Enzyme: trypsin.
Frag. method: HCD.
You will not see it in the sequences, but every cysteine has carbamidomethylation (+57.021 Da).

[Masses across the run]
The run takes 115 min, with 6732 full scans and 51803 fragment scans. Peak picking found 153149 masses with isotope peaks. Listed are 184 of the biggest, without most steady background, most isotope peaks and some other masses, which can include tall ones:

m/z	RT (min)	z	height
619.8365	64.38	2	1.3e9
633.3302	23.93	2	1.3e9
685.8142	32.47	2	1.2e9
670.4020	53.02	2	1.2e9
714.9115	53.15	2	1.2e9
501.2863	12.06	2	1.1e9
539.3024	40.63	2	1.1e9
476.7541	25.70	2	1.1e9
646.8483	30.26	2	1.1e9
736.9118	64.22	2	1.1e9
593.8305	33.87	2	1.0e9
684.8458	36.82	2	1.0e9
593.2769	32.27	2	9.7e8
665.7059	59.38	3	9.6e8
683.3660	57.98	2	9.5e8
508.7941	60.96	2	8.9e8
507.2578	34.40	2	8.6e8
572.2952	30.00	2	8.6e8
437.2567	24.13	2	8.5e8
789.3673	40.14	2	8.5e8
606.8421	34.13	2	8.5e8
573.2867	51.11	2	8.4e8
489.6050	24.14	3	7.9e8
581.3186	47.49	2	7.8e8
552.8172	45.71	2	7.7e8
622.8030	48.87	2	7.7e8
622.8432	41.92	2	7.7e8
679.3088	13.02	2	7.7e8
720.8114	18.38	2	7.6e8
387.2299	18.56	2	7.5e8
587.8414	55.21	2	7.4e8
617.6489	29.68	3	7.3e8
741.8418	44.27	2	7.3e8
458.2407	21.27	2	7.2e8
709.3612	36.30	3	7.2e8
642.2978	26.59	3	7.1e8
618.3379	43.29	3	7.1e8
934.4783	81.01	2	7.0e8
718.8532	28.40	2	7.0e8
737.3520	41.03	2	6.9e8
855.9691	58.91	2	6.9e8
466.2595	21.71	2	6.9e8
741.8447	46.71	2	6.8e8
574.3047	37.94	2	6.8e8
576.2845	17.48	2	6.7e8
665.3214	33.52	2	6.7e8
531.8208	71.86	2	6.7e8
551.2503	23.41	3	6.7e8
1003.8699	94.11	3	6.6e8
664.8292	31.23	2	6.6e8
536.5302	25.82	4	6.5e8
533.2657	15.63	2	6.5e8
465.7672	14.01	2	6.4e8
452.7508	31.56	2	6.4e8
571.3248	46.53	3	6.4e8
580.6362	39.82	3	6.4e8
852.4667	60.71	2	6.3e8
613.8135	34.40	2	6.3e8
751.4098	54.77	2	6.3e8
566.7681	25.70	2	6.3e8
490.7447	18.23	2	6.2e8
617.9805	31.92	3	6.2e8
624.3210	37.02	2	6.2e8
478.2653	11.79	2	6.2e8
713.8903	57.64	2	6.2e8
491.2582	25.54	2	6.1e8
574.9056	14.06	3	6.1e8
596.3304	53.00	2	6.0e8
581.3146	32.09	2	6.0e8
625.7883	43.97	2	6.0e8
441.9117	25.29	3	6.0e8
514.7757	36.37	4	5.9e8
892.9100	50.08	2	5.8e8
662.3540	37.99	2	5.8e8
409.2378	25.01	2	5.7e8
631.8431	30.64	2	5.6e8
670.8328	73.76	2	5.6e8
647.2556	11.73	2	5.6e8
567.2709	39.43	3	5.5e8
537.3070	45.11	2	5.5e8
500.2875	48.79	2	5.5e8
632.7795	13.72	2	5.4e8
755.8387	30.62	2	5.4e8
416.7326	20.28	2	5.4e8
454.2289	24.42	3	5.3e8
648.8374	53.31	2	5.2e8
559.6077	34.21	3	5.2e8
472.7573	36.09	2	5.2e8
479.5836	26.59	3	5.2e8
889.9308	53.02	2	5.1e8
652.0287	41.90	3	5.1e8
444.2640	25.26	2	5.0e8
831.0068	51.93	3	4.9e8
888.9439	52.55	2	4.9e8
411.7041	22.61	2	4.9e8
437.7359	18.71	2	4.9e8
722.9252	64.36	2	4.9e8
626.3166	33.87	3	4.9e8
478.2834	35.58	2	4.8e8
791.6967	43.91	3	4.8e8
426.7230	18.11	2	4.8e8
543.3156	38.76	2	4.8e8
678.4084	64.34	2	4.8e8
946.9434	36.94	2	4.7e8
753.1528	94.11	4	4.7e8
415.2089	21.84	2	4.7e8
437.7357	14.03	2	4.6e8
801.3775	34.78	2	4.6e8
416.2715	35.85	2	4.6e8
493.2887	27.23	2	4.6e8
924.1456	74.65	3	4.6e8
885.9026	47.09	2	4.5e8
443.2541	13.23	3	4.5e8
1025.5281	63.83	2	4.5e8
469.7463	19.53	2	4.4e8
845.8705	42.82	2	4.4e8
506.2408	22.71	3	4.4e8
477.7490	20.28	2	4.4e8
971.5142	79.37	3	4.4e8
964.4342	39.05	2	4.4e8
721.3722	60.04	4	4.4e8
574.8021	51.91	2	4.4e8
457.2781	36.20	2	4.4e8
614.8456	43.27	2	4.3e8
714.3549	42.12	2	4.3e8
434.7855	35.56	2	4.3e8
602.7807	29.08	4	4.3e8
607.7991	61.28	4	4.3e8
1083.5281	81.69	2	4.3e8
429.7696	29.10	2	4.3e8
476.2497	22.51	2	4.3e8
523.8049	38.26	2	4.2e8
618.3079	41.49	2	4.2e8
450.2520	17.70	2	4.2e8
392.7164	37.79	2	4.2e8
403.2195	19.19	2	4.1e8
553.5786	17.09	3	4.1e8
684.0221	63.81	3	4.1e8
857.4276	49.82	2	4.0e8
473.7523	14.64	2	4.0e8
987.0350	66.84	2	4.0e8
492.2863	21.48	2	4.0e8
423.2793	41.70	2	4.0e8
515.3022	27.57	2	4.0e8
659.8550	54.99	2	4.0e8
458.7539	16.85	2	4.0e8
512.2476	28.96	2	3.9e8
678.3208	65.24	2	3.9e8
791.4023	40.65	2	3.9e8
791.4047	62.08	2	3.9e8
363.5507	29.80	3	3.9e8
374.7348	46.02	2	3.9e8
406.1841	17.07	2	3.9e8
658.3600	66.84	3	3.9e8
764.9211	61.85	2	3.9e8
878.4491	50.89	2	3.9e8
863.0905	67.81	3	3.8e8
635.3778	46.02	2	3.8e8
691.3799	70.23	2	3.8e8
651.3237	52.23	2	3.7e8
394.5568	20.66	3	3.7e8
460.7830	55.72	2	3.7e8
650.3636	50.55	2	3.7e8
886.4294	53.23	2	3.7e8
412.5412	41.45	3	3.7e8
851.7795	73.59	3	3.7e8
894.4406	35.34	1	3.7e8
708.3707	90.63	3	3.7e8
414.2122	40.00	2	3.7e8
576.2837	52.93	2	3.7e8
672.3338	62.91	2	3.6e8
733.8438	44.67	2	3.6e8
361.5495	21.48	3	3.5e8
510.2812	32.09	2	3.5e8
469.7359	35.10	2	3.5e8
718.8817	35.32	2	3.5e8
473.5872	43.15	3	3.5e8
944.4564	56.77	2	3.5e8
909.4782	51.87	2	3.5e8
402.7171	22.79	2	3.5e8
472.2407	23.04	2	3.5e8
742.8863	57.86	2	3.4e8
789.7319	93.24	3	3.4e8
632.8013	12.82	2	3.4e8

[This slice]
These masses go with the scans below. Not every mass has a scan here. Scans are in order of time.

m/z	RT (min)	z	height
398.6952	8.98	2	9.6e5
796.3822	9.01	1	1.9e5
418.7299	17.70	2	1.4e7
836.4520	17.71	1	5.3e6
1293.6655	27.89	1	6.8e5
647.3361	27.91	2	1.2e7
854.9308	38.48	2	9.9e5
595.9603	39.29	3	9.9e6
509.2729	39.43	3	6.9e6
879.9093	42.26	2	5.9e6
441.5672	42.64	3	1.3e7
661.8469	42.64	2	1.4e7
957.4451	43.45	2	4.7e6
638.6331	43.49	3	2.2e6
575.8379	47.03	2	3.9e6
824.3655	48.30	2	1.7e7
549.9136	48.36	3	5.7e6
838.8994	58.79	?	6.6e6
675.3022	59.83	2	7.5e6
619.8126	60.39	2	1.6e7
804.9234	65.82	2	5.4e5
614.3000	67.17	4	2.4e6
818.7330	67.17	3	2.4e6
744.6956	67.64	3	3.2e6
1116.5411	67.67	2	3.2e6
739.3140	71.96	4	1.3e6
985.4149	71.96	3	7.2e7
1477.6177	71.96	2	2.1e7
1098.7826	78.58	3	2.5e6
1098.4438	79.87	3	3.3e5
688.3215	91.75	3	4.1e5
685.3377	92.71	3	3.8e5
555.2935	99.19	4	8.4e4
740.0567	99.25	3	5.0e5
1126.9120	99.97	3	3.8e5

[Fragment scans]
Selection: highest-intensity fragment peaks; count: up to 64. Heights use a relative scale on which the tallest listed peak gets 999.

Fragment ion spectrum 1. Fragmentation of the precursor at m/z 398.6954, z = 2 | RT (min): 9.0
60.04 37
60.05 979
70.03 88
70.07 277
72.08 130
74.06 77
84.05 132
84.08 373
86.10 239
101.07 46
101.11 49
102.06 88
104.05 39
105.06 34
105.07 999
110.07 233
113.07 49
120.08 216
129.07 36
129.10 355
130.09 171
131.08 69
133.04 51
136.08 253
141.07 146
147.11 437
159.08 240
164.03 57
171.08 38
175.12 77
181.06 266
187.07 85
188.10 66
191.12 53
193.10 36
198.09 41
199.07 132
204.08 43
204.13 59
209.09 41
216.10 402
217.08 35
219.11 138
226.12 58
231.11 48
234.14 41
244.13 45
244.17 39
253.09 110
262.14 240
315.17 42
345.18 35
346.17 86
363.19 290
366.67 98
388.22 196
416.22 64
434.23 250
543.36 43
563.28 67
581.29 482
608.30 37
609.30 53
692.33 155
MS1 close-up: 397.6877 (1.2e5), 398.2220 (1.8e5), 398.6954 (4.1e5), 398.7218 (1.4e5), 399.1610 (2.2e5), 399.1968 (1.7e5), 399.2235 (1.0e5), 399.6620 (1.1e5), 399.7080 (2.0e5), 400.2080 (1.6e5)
First choice: SQFATDK (prob. 0.99)
Ions assigned:
  147.11 y1
  262.14 y2
  363.19 y3
  434.23 y4
  581.29 y5
  216.10 b2
  129.10 y1-H2O
  130.09 y1-NH3
  244.13 y2-H2O
  345.18 y3-H2O
  416.22 y4-H2O
  563.28 y5-H2O
  692.33 y6-NH3
  346.17 y6-H2O++
  198.09 b2-H2O
  199.07 b2-NH3
  60.05 a1
  188.10 a2
  191.12 int FA-CO
  217.08 int TD
  219.11 int FA
  74.06 imm. T
  84.05 imm. Q-NH3
  84.08 imm. K-NH3
  101.07 imm. Q
  101.11 imm. K
  120.08 imm. F

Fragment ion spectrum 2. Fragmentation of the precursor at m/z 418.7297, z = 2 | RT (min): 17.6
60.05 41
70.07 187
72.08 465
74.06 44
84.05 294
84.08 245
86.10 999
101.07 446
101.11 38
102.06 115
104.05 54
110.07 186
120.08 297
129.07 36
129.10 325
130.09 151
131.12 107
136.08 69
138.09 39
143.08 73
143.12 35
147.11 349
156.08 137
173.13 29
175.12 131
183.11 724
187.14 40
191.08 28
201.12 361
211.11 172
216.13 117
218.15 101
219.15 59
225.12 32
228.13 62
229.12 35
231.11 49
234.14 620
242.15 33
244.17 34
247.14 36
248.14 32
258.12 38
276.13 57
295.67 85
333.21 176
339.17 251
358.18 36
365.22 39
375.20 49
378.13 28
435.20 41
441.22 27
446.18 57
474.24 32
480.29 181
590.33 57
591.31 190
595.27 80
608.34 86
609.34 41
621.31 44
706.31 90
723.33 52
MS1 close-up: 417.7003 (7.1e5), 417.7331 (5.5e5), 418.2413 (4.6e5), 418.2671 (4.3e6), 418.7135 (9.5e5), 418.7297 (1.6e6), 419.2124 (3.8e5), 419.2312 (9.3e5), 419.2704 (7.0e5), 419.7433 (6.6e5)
First choice: EVQFVSK (prob. 0.99)
Ions assigned:
  147.11 y1
  234.14 y2
  333.21 y3
  480.29 y4
  608.34 y5
  229.12 b2
  129.10 y1-H2O
  130.09 y1-NH3
  216.13 y2-H2O
  590.33 y5-H2O
  591.31 y5-NH3
  295.67 y5-H2O++
  211.11 b2-H2O
  339.17 b3-H2O
  102.06 a1
  201.12 a2
  219.15 int FV-CO
  228.13 int VQ
  247.14 int FV
  248.14 int QF-CO
  276.13 int QF
  375.20 int VQF
  60.05 imm. S
  72.08 imm. V
  84.05 imm. E-H2O
  84.08 imm. K-NH3
  101.07 imm. Q
  101.11 imm. K
  120.08 imm. F

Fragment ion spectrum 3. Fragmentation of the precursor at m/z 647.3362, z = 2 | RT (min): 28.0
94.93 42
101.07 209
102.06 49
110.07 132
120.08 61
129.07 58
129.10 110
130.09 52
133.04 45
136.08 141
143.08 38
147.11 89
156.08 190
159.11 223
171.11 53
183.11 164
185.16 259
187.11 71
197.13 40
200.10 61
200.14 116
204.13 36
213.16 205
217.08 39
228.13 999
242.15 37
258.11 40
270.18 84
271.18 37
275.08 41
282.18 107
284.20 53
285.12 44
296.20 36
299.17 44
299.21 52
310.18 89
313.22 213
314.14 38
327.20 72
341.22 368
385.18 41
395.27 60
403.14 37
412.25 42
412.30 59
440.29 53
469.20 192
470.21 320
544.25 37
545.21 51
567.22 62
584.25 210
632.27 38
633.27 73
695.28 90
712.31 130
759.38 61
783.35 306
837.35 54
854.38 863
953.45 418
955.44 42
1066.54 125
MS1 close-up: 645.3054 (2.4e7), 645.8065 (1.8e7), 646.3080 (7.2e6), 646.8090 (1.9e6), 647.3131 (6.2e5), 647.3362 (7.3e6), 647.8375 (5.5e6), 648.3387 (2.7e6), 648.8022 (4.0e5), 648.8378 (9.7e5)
First choice: AGVLVAAQNCYK (prob. 0.99)
Ions assigned:
  147.11 y1
  310.18 y2
  470.21 y3
  584.25 y4
  712.31 y5
  783.35 y6
  854.38 y7
  953.45 y8
  1066.54 y9
  129.07 b2
  228.13 b3
  341.22 b4
  440.29 b5
  129.10 y1-H2O
  130.09 y1-NH3
  567.22 y4-NH3
  695.28 y5-NH3
  837.35 y7-NH3
  101.07 a2
  200.14 a3
  313.22 a4
  143.08 int AA
  171.11 int VA
  185.16 int VL-CO
  200.10 int AQ
  213.16 int VL
  242.15 int VAA
  270.18 int GVL
  275.08 int NC
  284.20 int LVA
  385.18 int AAQN
  403.14 int QNC
  133.04 imm. C(cam)
  136.08 imm. Y

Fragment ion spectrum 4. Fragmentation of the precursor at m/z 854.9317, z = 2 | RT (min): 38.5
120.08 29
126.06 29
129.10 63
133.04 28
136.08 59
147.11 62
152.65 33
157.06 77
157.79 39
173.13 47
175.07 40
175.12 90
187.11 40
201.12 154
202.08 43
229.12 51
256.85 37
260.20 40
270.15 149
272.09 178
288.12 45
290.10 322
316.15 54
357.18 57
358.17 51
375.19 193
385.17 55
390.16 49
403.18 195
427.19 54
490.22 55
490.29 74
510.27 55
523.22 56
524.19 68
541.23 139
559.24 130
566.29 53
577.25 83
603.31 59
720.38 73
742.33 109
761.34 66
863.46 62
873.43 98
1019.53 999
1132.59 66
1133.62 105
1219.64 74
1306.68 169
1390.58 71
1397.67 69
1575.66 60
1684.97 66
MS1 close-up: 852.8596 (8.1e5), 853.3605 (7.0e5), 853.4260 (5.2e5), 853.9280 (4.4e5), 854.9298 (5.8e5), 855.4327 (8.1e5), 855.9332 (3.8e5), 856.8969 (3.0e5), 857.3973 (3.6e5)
First choice: SSDISSIPTTTETEIK (prob. 0.99)
Ions assigned:
  147.11 y1
  260.20 y2
  490.29 y4
  720.38 y6
  1019.53 y9
  510.27 y9++
  1219.64 y11
  1306.68 y12
  175.07 b2
  290.10 b3
  403.18 b4
  490.22 b5
  577.25 b6
  129.10 y1-H2O
  157.06 b2-H2O
  272.09 b3-H2O
  385.17 b4-H2O
  559.24 b6-H2O
  375.19 a4
  173.13 int IS-CO
  201.12 int IS
  229.12 int DI
  316.15 int SDI

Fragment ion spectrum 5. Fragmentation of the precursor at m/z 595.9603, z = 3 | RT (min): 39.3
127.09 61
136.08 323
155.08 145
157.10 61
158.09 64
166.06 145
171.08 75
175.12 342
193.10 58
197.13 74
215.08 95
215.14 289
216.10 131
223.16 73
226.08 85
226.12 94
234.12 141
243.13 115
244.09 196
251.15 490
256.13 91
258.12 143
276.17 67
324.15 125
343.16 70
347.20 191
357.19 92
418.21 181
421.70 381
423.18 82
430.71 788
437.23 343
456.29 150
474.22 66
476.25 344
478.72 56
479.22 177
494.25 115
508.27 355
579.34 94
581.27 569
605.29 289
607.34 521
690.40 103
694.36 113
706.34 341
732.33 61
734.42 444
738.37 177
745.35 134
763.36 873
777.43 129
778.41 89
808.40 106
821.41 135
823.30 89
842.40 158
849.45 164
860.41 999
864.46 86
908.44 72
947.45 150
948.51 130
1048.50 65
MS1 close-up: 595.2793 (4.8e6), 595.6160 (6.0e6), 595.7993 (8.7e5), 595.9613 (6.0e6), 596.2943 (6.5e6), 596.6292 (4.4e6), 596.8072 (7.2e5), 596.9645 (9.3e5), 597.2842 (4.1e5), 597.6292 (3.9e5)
First choice: IHWAVMTSPGTEEATR (prob. 0.99)
Ions assigned:
  175.12 y1
  276.17 y2
  347.20 y3
  476.25 y4
  605.29 y5
  706.34 y6
  763.36 y7
  860.41 y8
  430.71 y8++
  947.45 y9
  474.22 y9++
  1048.50 y10
  251.15 b2
  437.23 b3
  508.27 b4
  607.34 b5
  738.37 b6
  158.09 y1-NH3
  745.35 y7-H2O
  842.40 y8-H2O
  421.70 y8-H2O++
  581.27 y11-H2O++
  821.41 b7-H2O
  908.44 b8-H2O
  223.16 a2
  579.34 a5
  127.09 int PG-CO
  155.08 int PG
  256.13 int PGT
  258.12 int WA
  324.15 int HW
  357.19 int WAV
  494.25 int HWAV
Likely also present: NEVDPTLTFR, charge 2, m/z 596.31; its peaks: b2 244.09, b3 343.16, y6 734.42, y7 849.45, y8 948.51

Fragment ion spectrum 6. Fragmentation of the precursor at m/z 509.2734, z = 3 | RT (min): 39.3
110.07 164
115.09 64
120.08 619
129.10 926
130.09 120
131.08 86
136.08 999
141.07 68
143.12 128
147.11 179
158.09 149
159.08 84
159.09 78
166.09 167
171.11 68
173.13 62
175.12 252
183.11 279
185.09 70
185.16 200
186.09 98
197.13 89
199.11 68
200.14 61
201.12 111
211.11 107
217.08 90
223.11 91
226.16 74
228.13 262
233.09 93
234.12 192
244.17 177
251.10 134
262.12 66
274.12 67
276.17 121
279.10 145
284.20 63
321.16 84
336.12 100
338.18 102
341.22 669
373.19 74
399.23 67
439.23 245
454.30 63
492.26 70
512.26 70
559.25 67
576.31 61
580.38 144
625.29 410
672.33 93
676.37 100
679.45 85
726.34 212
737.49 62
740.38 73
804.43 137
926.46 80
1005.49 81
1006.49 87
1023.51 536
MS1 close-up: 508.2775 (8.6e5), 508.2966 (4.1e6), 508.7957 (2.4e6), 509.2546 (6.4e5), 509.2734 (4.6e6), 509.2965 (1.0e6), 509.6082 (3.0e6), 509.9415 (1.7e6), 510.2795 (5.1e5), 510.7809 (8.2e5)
First choice: LNFKPSLTDATYR (prob. 0.99)
Ions assigned:
  175.12 y1
  338.18 y2
  439.23 y3
  625.29 y5
  726.34 y6
  926.46 y8
  1023.51 y9
  512.26 y9++
  576.31 y10++
  228.13 b2
  158.09 y1-NH3
  321.16 y2-NH3
  492.26 y4-H2O
  1005.49 y9-H2O
  1006.49 y9-NH3
  211.11 b2-NH3
  200.14 a2
  173.13 int SL-CO
  183.11 int SL-H2O
  185.09 int PS
  201.12 int SL
  217.08 int TD
  226.16 int KP
  234.12 int NF-CO
  262.12 int NF
  399.23 int PSLT
  120.08 imm. F
  136.08 imm. Y

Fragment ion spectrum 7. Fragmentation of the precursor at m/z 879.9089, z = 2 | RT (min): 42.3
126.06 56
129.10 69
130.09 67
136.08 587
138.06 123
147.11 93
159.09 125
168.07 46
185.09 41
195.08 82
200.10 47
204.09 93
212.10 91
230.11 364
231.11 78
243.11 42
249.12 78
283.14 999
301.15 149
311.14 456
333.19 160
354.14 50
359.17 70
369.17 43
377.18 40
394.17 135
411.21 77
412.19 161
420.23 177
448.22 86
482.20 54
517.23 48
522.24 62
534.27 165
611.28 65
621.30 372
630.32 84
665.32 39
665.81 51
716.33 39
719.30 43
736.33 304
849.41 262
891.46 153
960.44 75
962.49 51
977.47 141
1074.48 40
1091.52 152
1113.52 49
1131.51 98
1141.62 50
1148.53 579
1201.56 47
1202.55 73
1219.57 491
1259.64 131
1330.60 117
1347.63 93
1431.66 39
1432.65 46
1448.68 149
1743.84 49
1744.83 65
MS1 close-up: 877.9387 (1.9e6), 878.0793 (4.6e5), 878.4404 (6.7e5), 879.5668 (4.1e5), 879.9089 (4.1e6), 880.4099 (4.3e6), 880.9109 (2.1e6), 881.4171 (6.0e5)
First choice: YFTQAGNQLDSNSWK (prob. 0.99)
Ions assigned:
  147.11 y1
  333.19 y2
  420.23 y3
  534.27 y4
  621.30 y5
  736.33 y6
  849.41 y7
  977.47 y8
  1091.52 y9
  1148.53 y10
  1219.57 y11
  1347.63 y12
  1448.68 y13
  311.14 b2
  412.19 b3
  611.28 b5
  129.10 y1-H2O
  130.09 y1-NH3
  719.30 y6-NH3
  960.44 y8-NH3
  1074.48 y9-NH3
  1131.51 y10-NH3
  1201.56 y11-H2O
  1202.55 y11-NH3
  1330.60 y12-NH3
  665.32 y12-H2O++
  665.81 y12-NH3++
  1431.66 y13-NH3
  716.33 y13-NH3++
  394.17 b3-H2O
  522.24 b4-H2O
  283.14 a2
  200.10 int QA
  212.10 int TQ-H2O
  230.11 int TQ
  231.11 int FT-H2O
  243.11 int NQ
  249.12 int FT
  301.15 int TQA
  359.17 int FTQ-H2O
  377.18 int FTQ
  448.22 int FTQA
  136.08 imm. Y
  159.09 imm. W
  1432.65 y13-NH3 13C

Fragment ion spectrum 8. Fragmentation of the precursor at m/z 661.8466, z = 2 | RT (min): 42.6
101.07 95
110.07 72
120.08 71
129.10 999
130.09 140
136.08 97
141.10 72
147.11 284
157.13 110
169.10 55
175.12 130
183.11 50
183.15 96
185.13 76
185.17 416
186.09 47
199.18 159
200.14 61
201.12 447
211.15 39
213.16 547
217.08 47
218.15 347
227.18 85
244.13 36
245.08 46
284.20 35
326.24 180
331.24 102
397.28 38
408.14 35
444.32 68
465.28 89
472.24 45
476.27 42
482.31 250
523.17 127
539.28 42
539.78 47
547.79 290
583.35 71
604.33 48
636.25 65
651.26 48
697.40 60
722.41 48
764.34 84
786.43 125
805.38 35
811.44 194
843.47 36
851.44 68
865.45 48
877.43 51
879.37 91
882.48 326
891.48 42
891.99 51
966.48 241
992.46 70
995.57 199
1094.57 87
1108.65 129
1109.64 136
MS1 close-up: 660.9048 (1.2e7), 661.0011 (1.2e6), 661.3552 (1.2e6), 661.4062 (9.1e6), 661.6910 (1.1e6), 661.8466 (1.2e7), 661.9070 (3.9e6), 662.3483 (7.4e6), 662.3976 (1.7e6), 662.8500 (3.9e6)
First choice: DIKDEYDIIAK (prob. 0.99)
Ions assigned:
  147.11 y1
  218.15 y2
  331.24 y3
  444.32 y4
  722.41 y6
  851.44 y7
  966.48 y8
  1094.57 y9
  547.79 y9++
  604.33 y10++
  472.24 b4
  764.34 b6
  879.37 b7
  992.46 b8
  129.10 y1-H2O
  130.09 y1-NH3
  200.14 y2-H2O
  539.28 y9-NH3++
  201.12 a2
  408.14 int DEY
  523.17 int DEYD
  136.08 imm. Y
  539.78 y9-NH3++ 13C
Likely also present: LVIIANNTPPLR, charge 2, m/z 660.90; its peaks: y1 175.12, b2 213.16, b3 326.24, y4 482.31, y5 583.35, y6 697.40, y7 811.44, y8 882.48, y9 995.57, y10 1108.65

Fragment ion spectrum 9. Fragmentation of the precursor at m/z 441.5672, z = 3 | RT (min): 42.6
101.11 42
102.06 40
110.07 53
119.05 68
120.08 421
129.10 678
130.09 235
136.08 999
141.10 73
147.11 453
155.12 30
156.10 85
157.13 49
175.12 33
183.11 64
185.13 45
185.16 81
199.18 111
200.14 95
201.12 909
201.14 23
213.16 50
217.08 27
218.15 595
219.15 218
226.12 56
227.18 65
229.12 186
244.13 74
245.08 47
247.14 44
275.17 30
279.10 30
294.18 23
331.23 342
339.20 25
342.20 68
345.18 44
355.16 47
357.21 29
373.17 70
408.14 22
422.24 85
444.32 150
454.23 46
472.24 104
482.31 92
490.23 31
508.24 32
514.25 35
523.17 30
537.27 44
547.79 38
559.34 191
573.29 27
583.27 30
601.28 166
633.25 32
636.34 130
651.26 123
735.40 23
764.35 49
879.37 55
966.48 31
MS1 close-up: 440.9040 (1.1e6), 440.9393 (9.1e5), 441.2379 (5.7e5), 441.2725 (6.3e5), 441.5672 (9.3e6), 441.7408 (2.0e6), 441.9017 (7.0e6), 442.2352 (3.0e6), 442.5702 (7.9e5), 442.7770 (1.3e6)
The same neutral mass as scan 8, at another charge and at about the same time. Recurring here: scan 8's b6, b7, y1, y2, y3, y4, y8 and y9++.
First choice: DIKDEYDIIAK (prob. 0.99)
Ions assigned:
  147.11 y1
  218.15 y2
  331.23 y3
  444.32 y4
  559.34 y5
  966.48 y8
  547.79 y9++
  229.12 b2
  357.21 b3
  472.24 b4
  601.28 b5
  764.35 b6
  879.37 b7
  129.10 y1-H2O
  130.09 y1-NH3
  200.14 y2-H2O
  339.20 b3-H2O
  454.23 b4-H2O
  583.27 b5-H2O
  201.12 a2
  573.29 a5
  157.13 int IA-CO
  185.13 int IA
  199.18 int II-CO
  217.08 int DE-CO
  227.18 int II
  244.13 int KD
  245.08 int DE
  279.10 int YD
  342.20 int DII
  355.16 int KDE-H2O
  373.17 int KDE
  408.14 int DEY
  523.17 int DEYD
  101.11 imm. K
  102.06 imm. E
  136.08 imm. Y
Likely also present: FVVDFGAK, charge 2, m/z 441.74; its peaks: b2 247.14, y3 275.17, y4 422.24, y5 537.27, y6 636.34, y7 735.40

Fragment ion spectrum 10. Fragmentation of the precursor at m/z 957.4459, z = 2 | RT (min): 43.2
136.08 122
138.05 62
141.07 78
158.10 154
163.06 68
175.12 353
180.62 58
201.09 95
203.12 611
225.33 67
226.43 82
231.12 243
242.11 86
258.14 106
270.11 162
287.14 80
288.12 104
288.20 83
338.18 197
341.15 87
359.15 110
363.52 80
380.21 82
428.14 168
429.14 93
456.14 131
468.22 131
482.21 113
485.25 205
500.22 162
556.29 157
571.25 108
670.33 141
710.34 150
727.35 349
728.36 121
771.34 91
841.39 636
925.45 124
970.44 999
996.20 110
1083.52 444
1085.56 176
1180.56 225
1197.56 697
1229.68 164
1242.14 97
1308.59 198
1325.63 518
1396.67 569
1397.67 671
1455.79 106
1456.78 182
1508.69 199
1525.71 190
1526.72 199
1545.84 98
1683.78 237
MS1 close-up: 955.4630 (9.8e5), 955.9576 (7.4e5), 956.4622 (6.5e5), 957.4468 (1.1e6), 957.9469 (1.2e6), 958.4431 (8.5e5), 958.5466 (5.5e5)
First choice: MVGTEAQNIENGNAFYR (prob. 0.99)
Ions assigned:
  175.12 y1
  338.18 y2
  485.25 y3
  556.29 y4
  670.33 y5
  727.35 y6
  841.39 y7
  970.44 y8
  1083.52 y9
  1197.56 y10
  1325.63 y11
  1396.67 y12
  1525.71 y13
  1683.78 y15
  231.12 b2
  468.22 y3-NH3
  710.34 y6-NH3
  1180.56 y10-NH3
  1308.59 y11-NH3
  1508.69 y13-NH3
  500.22 b5-H2O
  571.25 b6-H2O
  203.12 a2
  201.09 int EA
  258.14 int VGT
  270.11 int GTE-H2O
  288.12 int GTE
  136.08 imm. Y
  1397.67 y12 13C
  1526.72 y13 13C

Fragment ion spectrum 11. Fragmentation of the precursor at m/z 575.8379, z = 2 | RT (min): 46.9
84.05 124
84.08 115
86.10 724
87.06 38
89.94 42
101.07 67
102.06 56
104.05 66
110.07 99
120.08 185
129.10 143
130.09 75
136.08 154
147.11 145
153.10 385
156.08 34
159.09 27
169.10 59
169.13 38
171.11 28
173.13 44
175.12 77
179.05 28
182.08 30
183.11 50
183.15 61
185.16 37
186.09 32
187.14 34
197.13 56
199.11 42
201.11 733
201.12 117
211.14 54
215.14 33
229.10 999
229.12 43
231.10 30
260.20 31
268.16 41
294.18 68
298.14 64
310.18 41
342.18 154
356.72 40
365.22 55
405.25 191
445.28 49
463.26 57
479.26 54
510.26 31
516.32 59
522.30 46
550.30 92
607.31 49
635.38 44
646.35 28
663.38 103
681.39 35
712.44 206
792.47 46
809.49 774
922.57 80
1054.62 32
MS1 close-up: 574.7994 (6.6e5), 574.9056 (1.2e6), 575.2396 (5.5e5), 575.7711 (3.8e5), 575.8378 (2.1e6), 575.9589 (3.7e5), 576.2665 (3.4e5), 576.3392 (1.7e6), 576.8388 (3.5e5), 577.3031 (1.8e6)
First choice: PMLPPVANALK (prob. 0.99)
Ions assigned:
  147.11 y1
  260.20 y2
  445.28 y4
  516.32 y5
  712.44 y7
  356.72 y7++
  809.49 y8
  405.25 y8++
  922.57 y9
  229.10 b2
  342.18 b3
  129.10 y1-H2O
  130.09 y1-NH3
  792.47 y8-NH3
  201.11 a2
  169.13 int PV-CO
  171.11 int VA
  183.15 int LP-CO
  186.09 int AN
  197.13 int PV
  211.14 int LP
  268.16 int PVA
  294.18 int PPV
  479.26 int PPVAN
  550.30 int PPVANA
  84.08 imm. K-NH3
  86.10 imm. L/I
  87.06 imm. N
  104.05 imm. M

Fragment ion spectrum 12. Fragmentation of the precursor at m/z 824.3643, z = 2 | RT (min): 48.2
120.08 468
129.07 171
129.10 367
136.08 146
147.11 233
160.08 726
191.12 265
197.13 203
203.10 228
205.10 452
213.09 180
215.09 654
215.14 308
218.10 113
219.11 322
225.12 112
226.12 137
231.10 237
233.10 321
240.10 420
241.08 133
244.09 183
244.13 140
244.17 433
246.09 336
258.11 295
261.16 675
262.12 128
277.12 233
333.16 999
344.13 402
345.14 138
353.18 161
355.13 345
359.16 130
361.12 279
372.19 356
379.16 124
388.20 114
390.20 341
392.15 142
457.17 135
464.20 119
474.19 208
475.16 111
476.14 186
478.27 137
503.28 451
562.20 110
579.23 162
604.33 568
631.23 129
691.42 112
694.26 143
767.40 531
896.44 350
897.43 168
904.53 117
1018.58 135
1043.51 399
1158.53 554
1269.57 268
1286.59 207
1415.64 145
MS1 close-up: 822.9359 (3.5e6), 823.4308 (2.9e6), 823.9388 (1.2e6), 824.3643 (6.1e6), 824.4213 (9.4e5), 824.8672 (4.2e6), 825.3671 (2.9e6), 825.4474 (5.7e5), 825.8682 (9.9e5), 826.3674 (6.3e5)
First choice: MTEQDFEYTLENK (prob. 0.99)
Ions assigned:
  147.11 y1
  261.16 y2
  390.20 y3
  503.28 y4
  604.33 y5
  767.40 y6
  896.44 y7
  1043.51 y8
  1158.53 y9
  1286.59 y10
  1415.64 y11
  233.10 b2
  129.10 y1-H2O
  244.13 y2-NH3
  372.19 y3-H2O
  1269.57 y10-NH3
  215.09 b2-H2O
  344.13 b3-H2O
  205.10 a2
  197.13 int TL-H2O
  203.10 int TE-CO
  213.09 int TE-H2O
  215.14 int TL
  231.10 int TE
  240.10 int EQ-H2O
  244.09 int QD
  258.11 int EQ
  277.12 int FE
  359.16 int TEQ
  392.15 int DFE
  120.08 imm. F
  136.08 imm. Y

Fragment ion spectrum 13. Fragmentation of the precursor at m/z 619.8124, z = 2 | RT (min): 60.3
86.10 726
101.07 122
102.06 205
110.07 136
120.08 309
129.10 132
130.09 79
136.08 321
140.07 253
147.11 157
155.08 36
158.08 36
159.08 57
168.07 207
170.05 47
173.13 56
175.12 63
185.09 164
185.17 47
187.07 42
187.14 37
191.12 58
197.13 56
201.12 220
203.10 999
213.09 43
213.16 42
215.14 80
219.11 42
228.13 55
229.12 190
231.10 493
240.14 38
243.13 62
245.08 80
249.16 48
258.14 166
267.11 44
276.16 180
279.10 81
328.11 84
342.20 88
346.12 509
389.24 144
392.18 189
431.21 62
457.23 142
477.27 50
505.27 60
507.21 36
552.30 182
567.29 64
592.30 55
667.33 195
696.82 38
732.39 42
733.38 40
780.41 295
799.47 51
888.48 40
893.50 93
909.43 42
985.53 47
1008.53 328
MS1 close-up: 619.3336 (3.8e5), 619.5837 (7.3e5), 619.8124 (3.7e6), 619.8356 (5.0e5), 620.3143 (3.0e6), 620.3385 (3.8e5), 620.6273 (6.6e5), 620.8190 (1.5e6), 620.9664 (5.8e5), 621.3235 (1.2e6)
First choice: TEDILDYIEK (prob. 0.99)
Ions assigned:
  147.11 y1
  276.16 y2
  389.24 y3
  552.30 y4
  667.33 y5
  780.41 y6
  893.50 y7
  1008.53 y8
  231.10 b2
  346.12 b3
  129.10 y1-H2O
  130.09 y1-NH3
  258.14 y2-H2O
  213.09 b2-H2O
  328.11 b3-H2O
  203.10 a2
  201.12 int DI-CO
  215.14 int IE-CO
  229.12 int DI
  243.13 int IE
  245.08 int ED
  279.10 int DY
  342.20 int DIL
  392.18 int LDY
  457.23 int DILD
  505.27 int ILDY
  86.10 imm. L/I
  102.06 imm. E
  136.08 imm. Y

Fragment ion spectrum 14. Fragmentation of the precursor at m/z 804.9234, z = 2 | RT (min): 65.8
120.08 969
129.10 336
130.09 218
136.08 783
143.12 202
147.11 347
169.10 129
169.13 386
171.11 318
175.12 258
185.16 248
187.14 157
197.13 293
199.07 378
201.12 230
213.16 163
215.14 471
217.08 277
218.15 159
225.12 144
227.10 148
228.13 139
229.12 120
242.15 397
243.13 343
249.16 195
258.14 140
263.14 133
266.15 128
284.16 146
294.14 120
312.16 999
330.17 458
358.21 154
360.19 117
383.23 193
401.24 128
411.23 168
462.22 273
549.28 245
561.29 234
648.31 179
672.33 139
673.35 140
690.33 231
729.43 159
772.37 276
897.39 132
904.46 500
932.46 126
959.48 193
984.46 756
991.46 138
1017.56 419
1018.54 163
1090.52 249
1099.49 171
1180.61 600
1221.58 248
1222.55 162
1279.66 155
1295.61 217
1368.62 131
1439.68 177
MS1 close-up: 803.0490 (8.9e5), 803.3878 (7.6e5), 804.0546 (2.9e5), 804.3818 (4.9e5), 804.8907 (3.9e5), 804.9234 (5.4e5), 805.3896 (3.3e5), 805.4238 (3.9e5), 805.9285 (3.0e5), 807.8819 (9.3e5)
First choice: ESLVYLTIEVDEAK (prob. 0.99)
Ions assigned:
  147.11 y1
  218.15 y2
  462.22 y4
  561.29 y5
  690.33 y6
  904.46 y8
  1180.61 y10
  217.08 b2
  330.17 b3
  129.10 y1-H2O
  130.09 y1-NH3
  201.12 y2-NH3
  199.07 b2-H2O
  312.16 b3-H2O
  411.23 b4-H2O
  136.08 imm. Y

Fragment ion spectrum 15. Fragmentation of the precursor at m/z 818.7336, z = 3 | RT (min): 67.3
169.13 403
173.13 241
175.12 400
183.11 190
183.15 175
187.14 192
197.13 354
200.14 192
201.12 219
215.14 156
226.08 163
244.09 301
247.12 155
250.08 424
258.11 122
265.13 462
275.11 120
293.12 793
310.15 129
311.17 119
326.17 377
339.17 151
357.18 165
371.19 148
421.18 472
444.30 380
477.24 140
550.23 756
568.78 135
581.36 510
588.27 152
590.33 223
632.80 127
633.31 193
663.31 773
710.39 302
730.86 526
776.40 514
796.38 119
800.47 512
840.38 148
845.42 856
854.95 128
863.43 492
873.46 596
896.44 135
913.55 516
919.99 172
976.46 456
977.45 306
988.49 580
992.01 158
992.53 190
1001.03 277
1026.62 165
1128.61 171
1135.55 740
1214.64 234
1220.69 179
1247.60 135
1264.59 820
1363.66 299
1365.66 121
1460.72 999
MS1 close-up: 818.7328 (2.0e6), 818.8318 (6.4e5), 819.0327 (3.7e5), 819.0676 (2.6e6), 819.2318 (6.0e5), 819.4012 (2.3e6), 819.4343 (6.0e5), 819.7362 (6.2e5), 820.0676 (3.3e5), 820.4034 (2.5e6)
First choice: [+26.0157]-EHQELLSMPVEFDYEHGLVR (prob. 0.85)
Ions assigned:
  175.12 y1
  444.30 y4
  581.36 y5
  710.39 y6
  873.46 y7
  988.49 y8
  1135.55 y9
  1264.59 y10
  632.80 y10++
  1363.66 y11
  1460.72 y12
  730.86 y12++
  796.38 y13++
  896.44 y15++
  293.12 b2
  421.18 b3
  550.23 b4
  663.31 b5
  776.40 b6
  863.43 b7
  275.11 b2-H2O
  845.42 b7-H2O
  976.46 b8-H2O
  977.45 b8-NH3
  265.13 a2
  169.13 int PV-CO
  173.13 int LS-CO
  183.11 int LS-H2O
  197.13 int PV
  201.12 int LS
  258.11 int QE
  326.17 int PVE
  371.19 int QEL
  588.27 int PVEFD
  633.31 y10++ 13C

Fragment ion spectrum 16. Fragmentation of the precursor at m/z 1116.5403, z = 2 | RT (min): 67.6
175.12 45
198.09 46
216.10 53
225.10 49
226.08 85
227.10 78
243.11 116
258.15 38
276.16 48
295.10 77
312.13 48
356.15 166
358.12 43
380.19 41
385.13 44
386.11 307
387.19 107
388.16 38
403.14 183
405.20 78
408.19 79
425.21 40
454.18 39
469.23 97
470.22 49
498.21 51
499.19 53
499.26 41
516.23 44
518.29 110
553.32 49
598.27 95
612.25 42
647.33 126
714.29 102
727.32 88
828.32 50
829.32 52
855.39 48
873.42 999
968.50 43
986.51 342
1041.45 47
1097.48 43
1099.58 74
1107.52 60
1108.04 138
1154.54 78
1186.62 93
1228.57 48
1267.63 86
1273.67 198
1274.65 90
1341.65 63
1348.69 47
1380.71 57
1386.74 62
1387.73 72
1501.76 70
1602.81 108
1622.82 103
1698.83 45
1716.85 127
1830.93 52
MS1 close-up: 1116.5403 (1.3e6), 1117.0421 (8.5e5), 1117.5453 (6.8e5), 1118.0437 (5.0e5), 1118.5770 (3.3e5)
First choice: QNCINTDLSSILPEELEEK (prob. 0.99)
Ions assigned:
  276.16 y2
  405.20 y3
  518.29 y4
  647.33 y5
  873.42 y7
  986.51 y8
  1099.58 y9
  1186.62 y10
  1273.67 y11
  1386.74 y12
  1501.76 y13
  1602.81 y14
  1716.85 y15
  243.11 b2
  403.14 b3
  516.23 b4
  258.15 y2-H2O
  387.19 y3-H2O
  968.50 y8-H2O
  1698.83 y15-H2O
  225.10 b2-H2O
  226.08 b2-NH3
  385.13 b3-H2O
  386.11 b3-NH3
  498.21 b4-H2O
  499.19 b4-NH3
  612.25 b5-H2O
  714.29 b6-NH3
  829.32 b7-NH3
  1228.57 b11-H2O
  1341.65 b12-H2O
  1107.52 precursor-H2O++
  1108.04 precursor-NH3++
  198.09 int NT-H2O
  216.10 int NT
  227.10 int PE
  356.15 int PEE
  388.16 int NCI
  469.23 int LPEE
  598.27 int PEELE
  727.32 int PEELEE
  1387.73 y12 13C

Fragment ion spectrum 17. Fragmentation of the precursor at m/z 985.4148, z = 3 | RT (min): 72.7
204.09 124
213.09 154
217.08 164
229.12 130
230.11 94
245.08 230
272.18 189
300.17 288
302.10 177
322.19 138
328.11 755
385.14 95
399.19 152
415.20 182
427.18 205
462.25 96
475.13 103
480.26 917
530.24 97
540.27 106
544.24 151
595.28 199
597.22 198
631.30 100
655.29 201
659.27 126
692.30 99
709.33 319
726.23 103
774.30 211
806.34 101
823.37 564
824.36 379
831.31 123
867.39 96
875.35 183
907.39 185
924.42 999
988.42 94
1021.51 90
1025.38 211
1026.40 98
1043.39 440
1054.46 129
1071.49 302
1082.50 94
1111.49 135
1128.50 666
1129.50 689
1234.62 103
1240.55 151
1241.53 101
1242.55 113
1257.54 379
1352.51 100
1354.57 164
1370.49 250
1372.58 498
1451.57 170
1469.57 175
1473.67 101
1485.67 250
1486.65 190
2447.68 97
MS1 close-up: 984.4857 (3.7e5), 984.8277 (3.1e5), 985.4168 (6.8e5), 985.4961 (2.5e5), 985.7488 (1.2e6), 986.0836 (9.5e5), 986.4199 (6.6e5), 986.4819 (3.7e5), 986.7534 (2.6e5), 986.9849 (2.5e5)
First choice: LWDEDDGPDPDDVLDEGFTNNDGTFR (prob. 0.99)
Ions assigned:
  322.19 y2
  480.26 y4
  595.28 y5
  709.33 y6
  823.37 y7
  924.42 y8
  1071.49 y9
  1128.50 y10
  1257.54 y11
  1372.58 y12
  1485.67 y13
  300.17 b2
  415.20 b3
  544.24 b4
  659.27 b5
  774.30 b6
  831.31 b7
  1043.39 b9
  1370.49 b12
  1469.57 b13
  462.25 y4-H2O
  692.30 y6-NH3
  806.34 y7-NH3
  907.39 y8-NH3
  1054.46 y9-NH3
  1111.49 y10-NH3
  1354.57 y12-H2O
  1025.38 b9-H2O
  1352.51 b12-H2O
  1451.57 b13-H2O
  272.18 a2
  213.09 int PD
  217.08 int DE-CO
  229.12 int LD
  245.08 int DE
  302.10 int DEG
  328.11 int DPD
  385.14 int DDGP
  427.18 int PDDV
  475.13 int DEDD
  540.27 int PDDVL
  655.29 int PDDVLD
  1129.50 y10 13C

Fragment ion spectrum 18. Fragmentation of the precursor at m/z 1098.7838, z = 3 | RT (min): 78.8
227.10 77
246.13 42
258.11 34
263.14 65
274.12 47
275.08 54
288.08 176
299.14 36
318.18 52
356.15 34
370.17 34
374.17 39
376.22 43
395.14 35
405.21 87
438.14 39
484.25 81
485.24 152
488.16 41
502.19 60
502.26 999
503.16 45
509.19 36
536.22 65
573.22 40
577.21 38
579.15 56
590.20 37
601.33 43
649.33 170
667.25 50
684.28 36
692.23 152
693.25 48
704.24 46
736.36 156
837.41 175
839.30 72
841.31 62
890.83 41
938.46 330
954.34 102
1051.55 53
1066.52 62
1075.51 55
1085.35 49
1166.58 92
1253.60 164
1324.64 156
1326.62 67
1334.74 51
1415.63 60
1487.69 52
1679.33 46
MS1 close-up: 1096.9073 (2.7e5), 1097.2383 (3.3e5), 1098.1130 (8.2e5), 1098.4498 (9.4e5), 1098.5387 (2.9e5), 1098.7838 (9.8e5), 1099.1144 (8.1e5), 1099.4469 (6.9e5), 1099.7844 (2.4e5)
First choice: DGDMCLFDMGPEYNCYASDITTSFPSNGK at M+2 (prob. 0.98)
Ions assigned:
  318.18 y3
  405.21 y4
  502.26 y5
  649.33 y6
  736.36 y7
  837.41 y8
  938.46 y9
  1051.55 y10
  1166.58 y11
  1253.60 y12
  1324.64 y13
  1487.69 y14
  288.08 b3
  579.15 b5
  692.23 b6
  839.30 b7
  954.34 b8
  1085.35 b9
  484.25 y5-H2O
  485.24 y5-NH3
  227.10 int PE
  246.13 int CL-CO
  274.12 int CL
  275.08 int NC
  299.14 int PSN
  395.14 int CYA
  438.14 int YNC
  536.22 int CLFD

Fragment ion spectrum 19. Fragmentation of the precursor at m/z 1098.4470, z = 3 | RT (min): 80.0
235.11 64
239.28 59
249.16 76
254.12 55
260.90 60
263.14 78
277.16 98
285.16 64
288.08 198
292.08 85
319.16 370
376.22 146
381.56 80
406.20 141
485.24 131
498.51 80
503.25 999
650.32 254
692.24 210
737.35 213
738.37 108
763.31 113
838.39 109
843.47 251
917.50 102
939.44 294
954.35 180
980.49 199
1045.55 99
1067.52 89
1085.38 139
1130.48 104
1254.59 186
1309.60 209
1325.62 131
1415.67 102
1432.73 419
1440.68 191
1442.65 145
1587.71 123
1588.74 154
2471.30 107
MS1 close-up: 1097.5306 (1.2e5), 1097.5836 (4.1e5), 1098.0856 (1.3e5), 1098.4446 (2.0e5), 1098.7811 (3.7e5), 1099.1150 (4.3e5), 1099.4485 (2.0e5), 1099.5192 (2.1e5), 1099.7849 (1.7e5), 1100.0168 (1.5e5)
First choice: DGDMCLFDMGPEYNCYASDITTSFPSN[+0.9840]GK (prob. 0.80)
Ions assigned:
  319.16 y3
  406.20 y4
  503.25 y5
  650.32 y6
  737.35 y7
  838.39 y8
  939.44 y9
  1254.59 y12
  1325.62 y13
  288.08 b3
  692.24 b6
  954.35 b8
  1085.38 b9
  485.24 y5-H2O
  235.11 int YA
  292.08 int MC

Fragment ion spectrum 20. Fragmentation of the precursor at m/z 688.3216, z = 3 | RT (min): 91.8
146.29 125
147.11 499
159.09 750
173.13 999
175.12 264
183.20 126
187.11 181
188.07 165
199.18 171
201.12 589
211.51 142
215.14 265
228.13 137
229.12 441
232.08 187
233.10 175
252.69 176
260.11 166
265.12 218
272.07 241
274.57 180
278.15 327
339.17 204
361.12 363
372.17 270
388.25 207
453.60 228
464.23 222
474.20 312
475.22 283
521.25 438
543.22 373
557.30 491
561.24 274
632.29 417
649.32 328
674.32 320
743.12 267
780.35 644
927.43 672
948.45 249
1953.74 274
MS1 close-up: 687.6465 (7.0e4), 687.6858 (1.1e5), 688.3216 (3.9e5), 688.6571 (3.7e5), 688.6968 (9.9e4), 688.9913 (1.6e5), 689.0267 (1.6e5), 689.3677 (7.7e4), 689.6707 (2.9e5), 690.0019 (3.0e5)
First choice: SIECAIIDYAFMQGWMK (prob. 0.99)
Ions assigned:
  147.11 y1
  278.15 y2
  464.23 y3
  521.25 y4
  649.32 y5
  780.35 y6
  927.43 y7
  201.12 b2
  561.24 b5
  674.32 b6
  632.29 y5-NH3
  543.22 b5-H2O
  173.13 a2
  229.12 int ID
  232.08 int CA
  260.11 int MQ
  361.12 int ECA
  372.17 int QGW
  474.20 int IECA
  159.09 imm. W

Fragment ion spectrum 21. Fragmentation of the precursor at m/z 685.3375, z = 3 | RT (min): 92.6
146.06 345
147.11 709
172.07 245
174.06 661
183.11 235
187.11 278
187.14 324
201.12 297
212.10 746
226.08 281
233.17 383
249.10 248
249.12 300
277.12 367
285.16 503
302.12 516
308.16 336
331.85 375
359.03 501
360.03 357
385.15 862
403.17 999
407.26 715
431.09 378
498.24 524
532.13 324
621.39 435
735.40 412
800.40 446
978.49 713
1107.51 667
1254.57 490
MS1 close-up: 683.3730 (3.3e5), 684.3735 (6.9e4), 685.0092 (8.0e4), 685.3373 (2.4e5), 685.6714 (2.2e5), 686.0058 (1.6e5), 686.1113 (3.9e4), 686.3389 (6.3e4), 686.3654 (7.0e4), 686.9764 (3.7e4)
First choice: [+42.0106]-MQTLGNIFENEDNVFLK (prob. 0.99)
Ions assigned:
  147.11 y1
  407.26 y3
  735.40 y6
  978.49 y8
  174.06 b1
  302.12 b2
  403.17 b3
  800.40 b7
  385.15 b3-H2O
  498.24 b4-H2O
  146.06 a1
  172.07 int GN
  249.12 int FE-CO
  277.12 int FE
  285.16 int LGN

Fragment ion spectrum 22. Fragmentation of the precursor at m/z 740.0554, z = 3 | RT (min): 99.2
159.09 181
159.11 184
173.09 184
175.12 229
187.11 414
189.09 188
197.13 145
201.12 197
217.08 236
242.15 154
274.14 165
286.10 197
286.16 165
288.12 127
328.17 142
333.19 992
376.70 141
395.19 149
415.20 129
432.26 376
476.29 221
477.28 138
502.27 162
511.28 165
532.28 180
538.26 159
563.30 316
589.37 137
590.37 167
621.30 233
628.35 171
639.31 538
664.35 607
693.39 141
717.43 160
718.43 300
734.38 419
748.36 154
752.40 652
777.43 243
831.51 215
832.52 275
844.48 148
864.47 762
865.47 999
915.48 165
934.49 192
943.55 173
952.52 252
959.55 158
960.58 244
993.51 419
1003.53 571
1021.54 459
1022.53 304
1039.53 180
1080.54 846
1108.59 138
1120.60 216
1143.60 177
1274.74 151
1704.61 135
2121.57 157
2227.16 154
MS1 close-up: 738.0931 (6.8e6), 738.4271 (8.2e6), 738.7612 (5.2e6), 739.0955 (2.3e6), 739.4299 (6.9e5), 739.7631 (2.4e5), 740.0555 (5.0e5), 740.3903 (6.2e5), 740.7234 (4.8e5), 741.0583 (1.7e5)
First choice: TADLHTLISSVSESLTMVWK (prob. 0.99)
Ions assigned:
  333.19 y2
  432.26 y3
  563.30 y4
  664.35 y5
  777.43 y6
  864.47 y7
  993.51 y8
  1080.54 y9
  173.09 b2
  288.12 b3
  538.26 b5
  639.31 b6
  752.40 b7
  376.70 b7++
  865.47 b8
  952.52 b9
  621.30 b6-H2O
  934.49 b9-H2O
  1021.54 b10-H2O
  511.28 b10-H2O++
  1120.60 b11-H2O
  734.38 precursor-NH3+++
  159.11 int SV-CO
  187.11 int SV
  189.09 int SE-CO
  201.12 int IS
  217.08 int SE
  274.14 int SSV
  286.16 int VW
  159.09 imm. W

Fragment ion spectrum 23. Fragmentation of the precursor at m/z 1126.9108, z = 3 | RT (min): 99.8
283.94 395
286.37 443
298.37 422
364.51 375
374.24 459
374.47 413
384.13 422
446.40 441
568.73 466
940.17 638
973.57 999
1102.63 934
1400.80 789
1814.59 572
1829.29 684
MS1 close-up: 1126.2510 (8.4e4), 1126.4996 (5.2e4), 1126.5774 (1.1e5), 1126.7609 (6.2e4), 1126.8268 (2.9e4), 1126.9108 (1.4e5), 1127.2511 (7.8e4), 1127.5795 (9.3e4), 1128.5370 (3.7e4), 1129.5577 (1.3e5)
First choice: VINNLDGTTTVNMNGGFDIANLEGTLQSLLNK at M+2 (prob. 0.45); else VINNLDGTTTVNMN[+0.9840]GGFDIANLEGTLQSLLNK at M+1 (prob. 0.10)
Ions assigned (top candidate):
  374.24 y3
  973.57 y9
  1102.63 y10
  1400.80 y13

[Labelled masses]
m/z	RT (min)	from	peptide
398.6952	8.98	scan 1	SQFATDK
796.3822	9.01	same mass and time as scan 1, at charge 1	SQFATDK
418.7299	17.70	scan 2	EVQFVSK
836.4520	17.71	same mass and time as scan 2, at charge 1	EVQFVSK
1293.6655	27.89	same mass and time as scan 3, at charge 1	AGVLVAAQNCYK
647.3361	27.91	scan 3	AGVLVAAQNCYK
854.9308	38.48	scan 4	SSDISSIPTTTETEIK
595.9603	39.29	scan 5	IHWAVMTSPGTEEATR
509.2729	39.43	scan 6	LNFKPSLTDATYR
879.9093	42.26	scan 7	YFTQAGNQLDSNSWK
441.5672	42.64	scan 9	DIKDEYDIIAK
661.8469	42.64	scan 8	DIKDEYDIIAK
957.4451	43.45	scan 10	MVGTEAQNIENGNAFYR
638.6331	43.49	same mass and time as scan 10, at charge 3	MVGTEAQNIENGNAFYR
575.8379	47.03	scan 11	PMLPPVANALK
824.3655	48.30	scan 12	MTEQDFEYTLENK
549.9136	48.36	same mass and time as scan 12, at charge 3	MTEQDFEYTLENK
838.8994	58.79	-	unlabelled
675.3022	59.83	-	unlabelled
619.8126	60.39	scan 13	TEDILDYIEK
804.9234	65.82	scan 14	ESLVYLTIEVDEAK
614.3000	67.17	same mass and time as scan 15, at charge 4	[+26.0157]-EHQELLSMPVEFDYEHGLVR
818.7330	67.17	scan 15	[+26.0157]-EHQELLSMPVEFDYEHGLVR
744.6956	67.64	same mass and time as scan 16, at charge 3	QNCINTDLSSILPEELEEK
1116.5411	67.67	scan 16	QNCINTDLSSILPEELEEK
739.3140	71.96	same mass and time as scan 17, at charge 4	LWDEDDGPDPDDVLDEGFTNNDGTFR
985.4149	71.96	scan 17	LWDEDDGPDPDDVLDEGFTNNDGTFR
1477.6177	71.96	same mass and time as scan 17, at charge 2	LWDEDDGPDPDDVLDEGFTNNDGTFR
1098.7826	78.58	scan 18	DGDMCLFDMGPEYNCYASDITTSFPSNGK at M+2
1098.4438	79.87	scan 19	DGDMCLFDMGPEYNCYASDITTSFPSN[+0.9840]GK (uncertain)
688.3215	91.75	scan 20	SIECAIIDYAFMQGWMK
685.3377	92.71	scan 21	[+42.0106]-MQTLGNIFENEDNVFLK
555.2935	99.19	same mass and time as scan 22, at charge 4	TADLHTLISSVSESLTMVWK
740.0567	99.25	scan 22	TADLHTLISSVSESLTMVWK
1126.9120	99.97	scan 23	VINNLDGTTTVNMNGGFDIANLEGTLQSLLNK at M+2 (only a guess)